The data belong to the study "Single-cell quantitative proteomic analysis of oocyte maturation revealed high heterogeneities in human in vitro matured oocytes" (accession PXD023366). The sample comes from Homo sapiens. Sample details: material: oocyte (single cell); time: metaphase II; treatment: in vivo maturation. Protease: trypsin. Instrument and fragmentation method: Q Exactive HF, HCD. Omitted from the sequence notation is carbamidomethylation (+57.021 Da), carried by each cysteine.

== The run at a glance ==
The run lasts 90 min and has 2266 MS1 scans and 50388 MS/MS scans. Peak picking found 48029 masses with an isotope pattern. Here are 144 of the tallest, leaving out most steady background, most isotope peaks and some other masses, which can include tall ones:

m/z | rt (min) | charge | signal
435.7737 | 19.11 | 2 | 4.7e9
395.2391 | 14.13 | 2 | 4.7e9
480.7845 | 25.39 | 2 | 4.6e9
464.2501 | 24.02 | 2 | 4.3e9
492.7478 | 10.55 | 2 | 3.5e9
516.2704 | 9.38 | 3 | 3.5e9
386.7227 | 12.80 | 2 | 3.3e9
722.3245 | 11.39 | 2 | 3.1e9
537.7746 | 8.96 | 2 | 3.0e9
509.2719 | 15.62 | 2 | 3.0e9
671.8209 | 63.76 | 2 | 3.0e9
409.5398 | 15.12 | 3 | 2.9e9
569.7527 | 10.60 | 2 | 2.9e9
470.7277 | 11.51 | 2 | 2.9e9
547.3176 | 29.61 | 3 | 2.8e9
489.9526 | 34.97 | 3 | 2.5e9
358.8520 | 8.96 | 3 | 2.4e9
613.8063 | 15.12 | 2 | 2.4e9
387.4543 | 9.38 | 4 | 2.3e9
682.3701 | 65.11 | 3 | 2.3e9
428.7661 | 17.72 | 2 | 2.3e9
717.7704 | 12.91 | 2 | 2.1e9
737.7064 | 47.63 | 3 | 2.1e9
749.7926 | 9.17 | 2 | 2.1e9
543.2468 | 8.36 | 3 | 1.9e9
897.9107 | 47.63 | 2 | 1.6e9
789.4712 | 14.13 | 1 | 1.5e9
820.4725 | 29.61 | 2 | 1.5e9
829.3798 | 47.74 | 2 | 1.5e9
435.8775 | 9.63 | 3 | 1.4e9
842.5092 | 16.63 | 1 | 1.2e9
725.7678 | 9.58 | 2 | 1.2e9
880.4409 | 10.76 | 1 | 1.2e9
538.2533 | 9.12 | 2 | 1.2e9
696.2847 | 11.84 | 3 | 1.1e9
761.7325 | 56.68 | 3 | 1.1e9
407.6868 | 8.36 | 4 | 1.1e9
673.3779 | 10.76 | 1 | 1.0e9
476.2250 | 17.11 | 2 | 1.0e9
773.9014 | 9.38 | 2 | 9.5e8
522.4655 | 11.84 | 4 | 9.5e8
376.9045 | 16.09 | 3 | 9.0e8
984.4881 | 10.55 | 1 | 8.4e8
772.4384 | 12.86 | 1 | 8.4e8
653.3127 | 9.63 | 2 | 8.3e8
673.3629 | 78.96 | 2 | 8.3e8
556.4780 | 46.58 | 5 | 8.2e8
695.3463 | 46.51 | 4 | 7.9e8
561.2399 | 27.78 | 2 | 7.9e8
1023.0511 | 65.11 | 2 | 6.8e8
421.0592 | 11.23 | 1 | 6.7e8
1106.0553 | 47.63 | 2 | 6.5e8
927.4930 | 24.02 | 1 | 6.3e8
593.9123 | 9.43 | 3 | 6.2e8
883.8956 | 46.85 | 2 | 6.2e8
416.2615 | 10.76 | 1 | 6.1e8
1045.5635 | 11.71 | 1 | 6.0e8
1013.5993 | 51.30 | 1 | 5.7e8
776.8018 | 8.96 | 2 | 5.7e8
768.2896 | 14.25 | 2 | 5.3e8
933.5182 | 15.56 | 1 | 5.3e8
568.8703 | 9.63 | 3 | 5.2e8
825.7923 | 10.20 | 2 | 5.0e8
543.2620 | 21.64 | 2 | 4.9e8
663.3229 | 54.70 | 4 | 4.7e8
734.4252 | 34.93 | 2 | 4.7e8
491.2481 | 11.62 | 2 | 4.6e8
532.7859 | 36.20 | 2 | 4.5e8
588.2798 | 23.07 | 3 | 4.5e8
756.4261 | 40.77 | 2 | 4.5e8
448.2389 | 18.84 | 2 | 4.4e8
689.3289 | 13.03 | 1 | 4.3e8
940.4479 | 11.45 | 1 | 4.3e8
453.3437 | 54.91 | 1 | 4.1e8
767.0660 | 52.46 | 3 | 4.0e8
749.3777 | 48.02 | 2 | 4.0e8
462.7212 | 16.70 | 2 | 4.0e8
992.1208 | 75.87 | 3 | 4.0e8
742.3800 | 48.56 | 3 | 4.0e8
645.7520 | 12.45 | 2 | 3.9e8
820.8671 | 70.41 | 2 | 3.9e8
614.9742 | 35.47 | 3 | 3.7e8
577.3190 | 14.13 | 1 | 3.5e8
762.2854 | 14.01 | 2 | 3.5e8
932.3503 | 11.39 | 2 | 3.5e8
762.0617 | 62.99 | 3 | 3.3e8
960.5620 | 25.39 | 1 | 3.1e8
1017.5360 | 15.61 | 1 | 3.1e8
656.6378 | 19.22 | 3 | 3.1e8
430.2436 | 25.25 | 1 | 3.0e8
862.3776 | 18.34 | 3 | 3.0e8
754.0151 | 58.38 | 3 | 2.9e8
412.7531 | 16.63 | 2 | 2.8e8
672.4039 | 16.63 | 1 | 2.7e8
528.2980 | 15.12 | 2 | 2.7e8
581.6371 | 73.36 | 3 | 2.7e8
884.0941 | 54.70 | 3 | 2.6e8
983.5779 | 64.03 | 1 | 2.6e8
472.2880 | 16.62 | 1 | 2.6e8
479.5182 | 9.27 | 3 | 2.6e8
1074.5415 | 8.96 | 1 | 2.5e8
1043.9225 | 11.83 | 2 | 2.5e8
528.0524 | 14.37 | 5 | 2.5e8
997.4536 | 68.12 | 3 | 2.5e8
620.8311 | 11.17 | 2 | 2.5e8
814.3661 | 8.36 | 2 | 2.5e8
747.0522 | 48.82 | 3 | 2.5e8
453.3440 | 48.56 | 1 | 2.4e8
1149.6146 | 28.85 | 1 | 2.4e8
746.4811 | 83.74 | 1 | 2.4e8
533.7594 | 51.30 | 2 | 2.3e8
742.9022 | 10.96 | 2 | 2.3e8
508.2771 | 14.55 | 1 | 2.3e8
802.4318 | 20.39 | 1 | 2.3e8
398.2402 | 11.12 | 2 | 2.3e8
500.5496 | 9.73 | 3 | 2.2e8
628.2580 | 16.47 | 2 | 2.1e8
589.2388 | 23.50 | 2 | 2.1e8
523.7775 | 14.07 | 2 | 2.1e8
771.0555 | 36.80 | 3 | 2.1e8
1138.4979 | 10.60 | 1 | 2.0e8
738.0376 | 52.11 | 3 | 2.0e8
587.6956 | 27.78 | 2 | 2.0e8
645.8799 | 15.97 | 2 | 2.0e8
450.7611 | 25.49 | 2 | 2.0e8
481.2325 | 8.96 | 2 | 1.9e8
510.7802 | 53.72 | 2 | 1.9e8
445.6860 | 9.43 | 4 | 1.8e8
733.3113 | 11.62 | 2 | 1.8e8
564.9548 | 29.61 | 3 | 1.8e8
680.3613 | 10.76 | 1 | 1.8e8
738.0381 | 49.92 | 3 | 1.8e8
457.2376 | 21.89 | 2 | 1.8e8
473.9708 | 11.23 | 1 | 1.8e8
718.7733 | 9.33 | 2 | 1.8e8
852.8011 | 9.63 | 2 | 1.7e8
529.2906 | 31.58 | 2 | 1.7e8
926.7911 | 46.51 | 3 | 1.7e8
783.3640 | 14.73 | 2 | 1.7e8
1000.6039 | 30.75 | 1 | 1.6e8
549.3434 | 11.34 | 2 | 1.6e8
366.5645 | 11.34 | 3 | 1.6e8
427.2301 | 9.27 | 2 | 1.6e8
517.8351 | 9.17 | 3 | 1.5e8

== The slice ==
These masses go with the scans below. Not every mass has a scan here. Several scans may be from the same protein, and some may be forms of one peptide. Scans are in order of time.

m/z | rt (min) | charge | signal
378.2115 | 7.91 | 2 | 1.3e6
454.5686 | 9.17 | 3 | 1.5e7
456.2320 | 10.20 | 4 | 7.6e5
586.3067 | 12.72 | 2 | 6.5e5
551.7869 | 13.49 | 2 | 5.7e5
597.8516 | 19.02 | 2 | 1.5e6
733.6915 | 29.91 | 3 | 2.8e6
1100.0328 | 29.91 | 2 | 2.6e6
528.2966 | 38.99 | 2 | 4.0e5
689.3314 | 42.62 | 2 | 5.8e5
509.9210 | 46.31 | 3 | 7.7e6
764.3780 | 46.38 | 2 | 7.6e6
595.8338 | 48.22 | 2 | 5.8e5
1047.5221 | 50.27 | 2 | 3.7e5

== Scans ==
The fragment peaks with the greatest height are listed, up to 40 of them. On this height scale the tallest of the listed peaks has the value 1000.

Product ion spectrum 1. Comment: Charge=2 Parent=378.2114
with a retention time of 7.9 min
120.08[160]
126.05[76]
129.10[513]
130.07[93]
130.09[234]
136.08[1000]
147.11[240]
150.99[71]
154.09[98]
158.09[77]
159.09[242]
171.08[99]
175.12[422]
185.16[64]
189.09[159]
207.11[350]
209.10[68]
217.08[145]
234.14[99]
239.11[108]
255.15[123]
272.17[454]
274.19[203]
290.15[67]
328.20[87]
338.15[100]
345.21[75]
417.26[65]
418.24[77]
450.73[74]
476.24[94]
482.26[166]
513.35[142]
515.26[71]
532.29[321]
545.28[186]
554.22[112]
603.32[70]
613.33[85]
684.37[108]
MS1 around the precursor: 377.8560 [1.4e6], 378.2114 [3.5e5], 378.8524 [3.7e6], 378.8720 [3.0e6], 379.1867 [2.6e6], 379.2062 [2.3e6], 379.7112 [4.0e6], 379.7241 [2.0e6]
Annotation: no assignments
Best candidate: unidentified

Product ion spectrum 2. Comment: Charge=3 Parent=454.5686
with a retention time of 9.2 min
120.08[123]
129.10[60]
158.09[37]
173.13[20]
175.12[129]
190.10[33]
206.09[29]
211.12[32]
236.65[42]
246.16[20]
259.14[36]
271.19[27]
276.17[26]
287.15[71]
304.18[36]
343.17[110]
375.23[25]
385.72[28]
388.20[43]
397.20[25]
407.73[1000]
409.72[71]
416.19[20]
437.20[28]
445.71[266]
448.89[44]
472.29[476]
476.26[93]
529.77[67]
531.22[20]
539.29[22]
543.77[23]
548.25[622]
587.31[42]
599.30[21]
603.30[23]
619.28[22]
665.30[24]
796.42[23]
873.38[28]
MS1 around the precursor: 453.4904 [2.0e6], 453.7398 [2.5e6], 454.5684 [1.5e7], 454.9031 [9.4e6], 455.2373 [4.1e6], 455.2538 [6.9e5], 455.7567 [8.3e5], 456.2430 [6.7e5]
Annotation:
* 175.12 = y1 +R
* 276.17 = y2 +T
* 375.23 = y3 +V
* 472.29 = y4 +P
* 236.65 = y4^2+
* 587.31 = y5 +D
* 407.73 = y7^2+ +AR
* 529.77 = y9^2+ +ED
* 304.18 = b2 +FR
* 548.25 = b4 +ED
* 619.28 = b5 +A
* 388.20 = b6^2+ +R
* 445.71 = b7^2+ +D
* 543.77 = b9^2+ +PV
* 158.09 = y1-NH3
* 259.14 = y2-NH3
* 599.30 = y10-NH3^2+
* 287.15 = b2-NH3
* 416.19 = b3-NH3
* 531.22 = b4-NH3
* 873.38 = b7-NH3
* 437.20 = b7-NH3^2+
* 448.89 = precursor-NH3^3+
* 343.17 = int(DAR)
* 120.08 = imm. F
Best candidate: FREDARDPVTR [99%]
From: KH domain-containing protein 3 (KHDC3L, Q587J8)

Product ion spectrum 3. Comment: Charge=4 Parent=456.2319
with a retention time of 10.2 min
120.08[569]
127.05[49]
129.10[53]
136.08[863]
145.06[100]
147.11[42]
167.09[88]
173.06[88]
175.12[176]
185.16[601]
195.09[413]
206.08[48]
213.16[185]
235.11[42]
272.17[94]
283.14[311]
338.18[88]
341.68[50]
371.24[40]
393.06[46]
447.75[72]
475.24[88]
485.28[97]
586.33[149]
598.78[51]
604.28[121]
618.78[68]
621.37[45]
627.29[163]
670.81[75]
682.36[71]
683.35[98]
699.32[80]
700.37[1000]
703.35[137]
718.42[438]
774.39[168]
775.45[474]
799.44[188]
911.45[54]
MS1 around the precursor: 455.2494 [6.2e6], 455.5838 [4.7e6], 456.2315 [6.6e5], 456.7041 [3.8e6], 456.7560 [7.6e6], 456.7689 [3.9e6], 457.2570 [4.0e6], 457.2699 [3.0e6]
Annotation:
* 175.12 = y1 +R
Best candidate: RHTEAICEHEALLSR [60%]
From: Probable inactive 1-aminocyclopropane-1-carboxylate synthase-like protein 2 (ACCSL, Q4AC99), if the peptide is right
Probable second peptide in the scan: YFDGSGGNNHAVEHYR (4+, m/z 456.45): y2 338.18, y3 475.24, y4 604.28, y5 703.35, y6 774.39, y7 911.45

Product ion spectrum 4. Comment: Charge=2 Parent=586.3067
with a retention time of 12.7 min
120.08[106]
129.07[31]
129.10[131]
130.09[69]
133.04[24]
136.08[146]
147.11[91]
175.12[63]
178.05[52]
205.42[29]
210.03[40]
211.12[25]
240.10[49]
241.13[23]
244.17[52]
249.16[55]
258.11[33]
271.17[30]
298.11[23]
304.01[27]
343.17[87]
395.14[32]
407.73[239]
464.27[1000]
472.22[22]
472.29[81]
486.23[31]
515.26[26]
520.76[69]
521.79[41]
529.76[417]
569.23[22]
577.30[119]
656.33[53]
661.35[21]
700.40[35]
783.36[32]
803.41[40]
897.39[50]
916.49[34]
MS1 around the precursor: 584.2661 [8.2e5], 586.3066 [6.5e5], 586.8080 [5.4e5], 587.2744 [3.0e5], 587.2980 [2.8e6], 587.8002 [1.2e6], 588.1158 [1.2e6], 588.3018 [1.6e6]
Annotation:
* 700.40 = y6
* 464.27 = y8^2+ +AR
* 521.79 = y9^2+ +D
* 472.22 = b4
* 783.36 = b7 +DPV
* 520.76 = b9^2+ +TR
* 271.17 = y2-NH3
* 298.11 = b3-H2O
* 569.23 = b5-H2O
* 577.30 = precursor-H2O^2+
* 343.17 = int(DAR)
Best candidate: EDARDPVTRL [98%]
From: KH domain-containing protein 3 (KHDC3L, Q587J8)

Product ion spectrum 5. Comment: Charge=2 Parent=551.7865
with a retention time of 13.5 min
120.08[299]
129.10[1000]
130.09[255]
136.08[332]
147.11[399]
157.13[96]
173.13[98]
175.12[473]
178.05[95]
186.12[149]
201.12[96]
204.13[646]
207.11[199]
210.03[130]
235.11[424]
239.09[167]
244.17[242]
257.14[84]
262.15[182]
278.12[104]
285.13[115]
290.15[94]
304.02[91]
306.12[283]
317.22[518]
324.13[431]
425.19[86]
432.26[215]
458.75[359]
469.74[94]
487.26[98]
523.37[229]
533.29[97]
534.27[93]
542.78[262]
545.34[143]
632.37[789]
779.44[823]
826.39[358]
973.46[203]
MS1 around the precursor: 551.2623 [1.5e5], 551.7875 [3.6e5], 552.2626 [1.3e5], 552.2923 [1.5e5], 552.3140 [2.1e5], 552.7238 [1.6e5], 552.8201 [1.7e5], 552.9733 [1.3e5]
Annotation:
* 175.12 = y1 +R
* 262.15 = y2 +S
* 432.26 = y4 +AV
* 545.34 = y5 +I
* 632.37 = y6 +S
* 779.44 = y7 +F
* 458.75 = y8^2+ +H
* 487.26 = y9^2+ +G
* 324.13 = b3 +EGH
* 306.12 = b3-H2O
* 542.78 = precursor-H2O^2+
* 173.13 = int(SI-CO)
* 201.12 = int(SI)
* 207.11 = int(FS-CO)
* 235.11 = int(FS)
* 257.14 = int(HF-CO)
* 285.13 = int(HF)
* 120.08 = imm. F
Best candidate: EGHFSIAVSR [99%]
From: Zona pellucida sperm-binding protein 4 (ZP4, Q12836)

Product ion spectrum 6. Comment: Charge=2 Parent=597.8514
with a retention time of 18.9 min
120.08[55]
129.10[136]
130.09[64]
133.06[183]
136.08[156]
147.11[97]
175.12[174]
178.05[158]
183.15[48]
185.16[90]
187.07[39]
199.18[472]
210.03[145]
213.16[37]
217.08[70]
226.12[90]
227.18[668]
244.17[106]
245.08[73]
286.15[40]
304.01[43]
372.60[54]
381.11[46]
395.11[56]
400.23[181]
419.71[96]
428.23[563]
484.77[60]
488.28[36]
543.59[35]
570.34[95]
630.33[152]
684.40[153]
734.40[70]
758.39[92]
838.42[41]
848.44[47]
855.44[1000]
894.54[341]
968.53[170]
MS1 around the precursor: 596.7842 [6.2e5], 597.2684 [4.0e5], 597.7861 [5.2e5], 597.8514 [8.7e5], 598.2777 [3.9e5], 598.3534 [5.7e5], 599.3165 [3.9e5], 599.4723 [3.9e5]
Annotation:
* 175.12 = y1 +R
* 630.33 = y5
* 758.39 = y6 +Q
* 855.44 = y7 +P
* 428.23 = y7^2+
* 968.53 = y8 +I
* 484.77 = y8^2+
* 227.18 = b2 +II
* 838.42 = y7-NH3
* 419.71 = y7-NH3^2+
* 199.18 = a2
* 226.12 = int(PQ)
Best candidate: IIIPQNQVNR [99%]
From: Rab GDP dissociation inhibitor beta (GDI2, P50395) (or a close relative)

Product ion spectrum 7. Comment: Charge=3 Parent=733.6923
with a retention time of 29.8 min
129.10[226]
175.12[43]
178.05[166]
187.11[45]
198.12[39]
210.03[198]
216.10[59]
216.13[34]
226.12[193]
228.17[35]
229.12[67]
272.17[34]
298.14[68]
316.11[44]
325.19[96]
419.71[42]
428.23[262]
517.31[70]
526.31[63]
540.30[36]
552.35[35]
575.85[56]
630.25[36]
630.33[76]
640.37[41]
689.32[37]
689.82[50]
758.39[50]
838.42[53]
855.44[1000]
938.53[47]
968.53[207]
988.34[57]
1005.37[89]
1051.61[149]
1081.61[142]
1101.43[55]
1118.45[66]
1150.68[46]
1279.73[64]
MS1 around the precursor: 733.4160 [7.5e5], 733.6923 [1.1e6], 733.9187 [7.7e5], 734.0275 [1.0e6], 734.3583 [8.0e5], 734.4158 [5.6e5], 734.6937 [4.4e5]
Against scan 6, this peptide measures about 1004.37 Da heavier. Shared peaks include scan 6's y1, y5, y6, y7, y7^2+ and y8.
Annotation:
* 175.12 = y1 +R
* 630.33 = y5
* 758.39 = y6 +Q
* 855.44 = y7 +P
* 428.23 = y7^2+
* 968.53 = y8 +I
* 1081.61 = y9 +I
* 216.10 = b2 +NT
* 630.25 = b6
* 1005.37 = b9 +SCQ
* 1118.45 = b10 +I
* 838.42 = y7-NH3
* 419.71 = y7-NH3^2+
* 988.34 = b9-NH3
* 1101.43 = b10-NH3
* 198.12 = int(PQ-CO)
* 226.12 = int(PQ)
Best candidate: NTNDANSCQIIIPQNQVNR [99%]
From: Rab GDP dissociation inhibitor beta (GDI2, P50395) (or a close relative)

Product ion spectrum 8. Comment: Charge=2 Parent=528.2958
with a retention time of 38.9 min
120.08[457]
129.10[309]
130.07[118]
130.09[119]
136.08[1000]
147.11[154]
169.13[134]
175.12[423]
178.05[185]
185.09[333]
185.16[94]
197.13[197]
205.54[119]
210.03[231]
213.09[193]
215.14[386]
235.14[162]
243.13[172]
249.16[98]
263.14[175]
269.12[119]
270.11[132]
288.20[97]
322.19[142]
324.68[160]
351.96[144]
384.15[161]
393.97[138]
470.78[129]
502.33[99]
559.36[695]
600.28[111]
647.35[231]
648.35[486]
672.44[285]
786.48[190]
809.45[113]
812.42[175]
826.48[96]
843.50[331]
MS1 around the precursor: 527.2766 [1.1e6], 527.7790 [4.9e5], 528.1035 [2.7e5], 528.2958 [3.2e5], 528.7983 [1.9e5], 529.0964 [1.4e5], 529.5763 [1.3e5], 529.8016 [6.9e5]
Annotation:
* 175.12 = y1 +R
* 288.20 = y2 +L
* 502.33 = y4 +TI
* 559.36 = y5 +G
* 672.44 = y6 +L
* 786.48 = y7 +N
* 843.50 = y8 +G
* 470.78 = y9^2+ +P
* 213.09 = b2 +DP
* 270.11 = b3 +G
* 384.15 = b4 +N
* 826.48 = y8-NH3
* 185.09 = a2
* 269.12 = int(PGN)
Best candidate: DPGNLGTILR [99%]
From: rRNA methyltransferase 3, mitochondrial (MRM3, Q9HC36)

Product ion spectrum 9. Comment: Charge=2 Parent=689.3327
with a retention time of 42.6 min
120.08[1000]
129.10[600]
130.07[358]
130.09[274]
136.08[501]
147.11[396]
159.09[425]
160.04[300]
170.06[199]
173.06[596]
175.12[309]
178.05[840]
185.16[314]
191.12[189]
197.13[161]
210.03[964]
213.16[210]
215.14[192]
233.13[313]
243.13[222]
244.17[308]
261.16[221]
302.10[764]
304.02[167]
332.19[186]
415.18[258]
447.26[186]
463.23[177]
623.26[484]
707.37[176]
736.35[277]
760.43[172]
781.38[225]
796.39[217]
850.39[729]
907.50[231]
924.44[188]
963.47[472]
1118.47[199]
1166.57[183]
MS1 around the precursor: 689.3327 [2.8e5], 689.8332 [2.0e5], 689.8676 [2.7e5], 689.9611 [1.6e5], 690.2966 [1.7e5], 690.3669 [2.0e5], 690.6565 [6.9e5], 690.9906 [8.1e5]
Annotation:
* 147.11 = y1 +K
* 332.19 = y3 +NA
* 463.23 = y4 +M
* 623.26 = y5 +C
* 736.35 = y6 +I
* 850.39 = y7 +N
* 963.47 = y8 +L
* 173.06 = b2 +GD
* 302.10 = b3 +E
* 415.18 = b4 +L
* 129.10 = y1-H2O
* 130.09 = y1-NH3
Best candidate: GDELLNICMNAK [99%]
From: Sperm-egg fusion protein Juno (IZUMO1R, A6ND01)

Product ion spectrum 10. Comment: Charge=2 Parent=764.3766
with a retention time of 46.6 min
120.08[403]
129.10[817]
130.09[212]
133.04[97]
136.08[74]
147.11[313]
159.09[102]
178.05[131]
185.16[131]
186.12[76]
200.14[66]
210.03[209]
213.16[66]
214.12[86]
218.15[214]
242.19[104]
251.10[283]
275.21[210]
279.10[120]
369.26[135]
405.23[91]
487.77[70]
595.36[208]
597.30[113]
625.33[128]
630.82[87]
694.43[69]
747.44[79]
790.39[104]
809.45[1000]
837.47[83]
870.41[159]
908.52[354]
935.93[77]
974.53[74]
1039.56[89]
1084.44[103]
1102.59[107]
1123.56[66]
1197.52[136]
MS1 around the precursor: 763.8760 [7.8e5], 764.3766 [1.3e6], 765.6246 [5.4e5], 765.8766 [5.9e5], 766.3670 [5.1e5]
Annotation:
* 147.11 = y1 +K
* 218.15 = y2 +A
* 837.47 = y7
* 974.53 = y8 +H
* 487.77 = y8^2+
* 1102.59 = y10 +GA
* 625.33 = y11^2+ +F
* 279.10 = b2 +DY
* 1084.44 = b9
* 1197.52 = b10 +L
* 129.10 = y1-H2O
* 130.09 = y1-NH3
* 200.14 = y2-H2O
* 251.10 = a2
* 120.08 = imm. F
* 136.08 = imm. Y
Best candidate: DYFGAHTYELLAK [99%]
From: 6-phosphogluconate dehydrogenase, decarboxylating (PGD, P52209)

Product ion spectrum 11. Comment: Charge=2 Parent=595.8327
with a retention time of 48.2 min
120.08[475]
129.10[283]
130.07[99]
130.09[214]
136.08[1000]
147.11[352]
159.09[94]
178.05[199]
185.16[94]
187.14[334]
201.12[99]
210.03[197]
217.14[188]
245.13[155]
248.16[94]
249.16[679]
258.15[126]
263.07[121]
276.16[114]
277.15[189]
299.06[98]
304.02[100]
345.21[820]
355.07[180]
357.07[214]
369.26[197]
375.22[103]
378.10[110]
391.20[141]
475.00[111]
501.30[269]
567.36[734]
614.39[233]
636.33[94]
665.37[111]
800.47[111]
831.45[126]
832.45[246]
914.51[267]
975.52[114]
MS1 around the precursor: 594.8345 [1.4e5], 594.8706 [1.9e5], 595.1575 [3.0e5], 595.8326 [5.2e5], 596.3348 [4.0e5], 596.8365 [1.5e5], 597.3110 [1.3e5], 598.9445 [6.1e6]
Annotation:
* 147.11 = y1 +K
* 248.16 = y2 +T
* 345.21 = y3 +P
* 501.30 = y5 +GV
* 614.39 = y6 +I
* 800.47 = y7 +W
* 914.51 = y8 +N
* 277.15 = b2 +YL
* 391.20 = b3 +N
* 129.10 = y1-H2O
* 130.09 = y1-NH3
* 249.16 = a2
* 136.08 = imm. Y
* 159.09 = imm. W
Best candidate: YLNWIGVPTK [99%]
From: 6-phosphofructo-2-kinase/fructose-2,6-bisphosphatase 2 (PFKFB2, O60825) (or a close relative)

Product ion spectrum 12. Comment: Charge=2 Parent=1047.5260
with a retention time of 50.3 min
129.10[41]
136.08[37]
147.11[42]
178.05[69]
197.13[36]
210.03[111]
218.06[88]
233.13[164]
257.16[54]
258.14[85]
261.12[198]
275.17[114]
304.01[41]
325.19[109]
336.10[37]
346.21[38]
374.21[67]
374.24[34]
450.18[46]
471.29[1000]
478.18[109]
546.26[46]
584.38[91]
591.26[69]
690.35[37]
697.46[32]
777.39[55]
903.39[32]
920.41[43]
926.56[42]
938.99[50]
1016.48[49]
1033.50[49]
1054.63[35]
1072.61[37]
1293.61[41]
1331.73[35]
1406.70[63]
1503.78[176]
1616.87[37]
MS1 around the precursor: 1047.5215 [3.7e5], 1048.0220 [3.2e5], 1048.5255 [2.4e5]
Annotation:
* 147.11 = y1 +K
* 275.17 = y2 +Q
* 374.24 = y3 +V
* 471.29 = y4 +P
* 584.38 = y5 +I
* 697.46 = y6 +L
* 926.56 = y8 +TQ
* 1054.63 = y9 +Q
* 1331.73 = y11 +NY
* 1503.78 = y13 +GD
* 1616.87 = y14 +I
* 938.99 = y16^2+ +PY
* 218.06 = b2 +GC
* 478.18 = b4 +PY
* 591.26 = b5 +I
* 129.10 = y1-H2O
* 257.16 = y2-H2O
* 258.14 = y2-NH3
* 450.18 = a4
* 197.13 = int(PV)
* 233.13 = int(PY-CO)
* 261.12 = int(PY)
* 325.19 = int(PVQ)
* 374.21 = int(PYI)
* 546.26 = int(PYIGD)
* 136.08 = imm. Y
Best candidate: GCPYIGDNYQTQLIPVQK [99%]
From: Zona pellucida sperm-binding protein 4 (ZP4, Q12836)

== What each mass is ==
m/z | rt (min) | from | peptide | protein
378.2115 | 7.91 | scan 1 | no label | -
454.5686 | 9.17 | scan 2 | FREDARDPVTR | KHDC3L
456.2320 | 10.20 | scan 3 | RHTEAICEHEALLSR (uncertain) | ACCSL, if the peptide is right
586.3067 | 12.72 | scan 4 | EDARDPVTRL | KHDC3L
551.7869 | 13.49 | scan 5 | EGHFSIAVSR | ZP4
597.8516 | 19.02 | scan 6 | IIIPQNQVNR | GDI2 (or a close relative)
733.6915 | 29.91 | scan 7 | NTNDANSCQIIIPQNQVNR | GDI2 (or a close relative)
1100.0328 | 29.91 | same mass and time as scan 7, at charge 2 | NTNDANSCQIIIPQNQVNR | GDI2 (or a close relative)
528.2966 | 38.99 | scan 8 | DPGNLGTILR | MRM3
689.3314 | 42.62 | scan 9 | GDELLNICMNAK | IZUMO1R
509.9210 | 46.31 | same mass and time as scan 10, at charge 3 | DYFGAHTYELLAK | PGD
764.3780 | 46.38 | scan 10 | DYFGAHTYELLAK | PGD
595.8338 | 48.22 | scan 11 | YLNWIGVPTK | PFKFB2 (or a close relative)
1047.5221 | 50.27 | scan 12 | GCPYIGDNYQTQLIPVQK | ZP4

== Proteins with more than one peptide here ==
- Scans 2 and 4: 2 peptides of KH domain-containing protein 3 (KHDC3L, Q587J8). These scans cover residues 206-217 of its 217 residues.
- Scans 5 and 12: 2 peptides of Zona pellucida sperm-binding protein 4 (ZP4, Q12836). These scans cover residues 192-201 and 387-404 of its 540 residues.
- Scans 6 and 7: 2 peptides of Rab GDP dissociation inhibitor beta (GDI2, P50395). These scans cover residues 310-328 of its 445 residues. Each could also come from a close relative.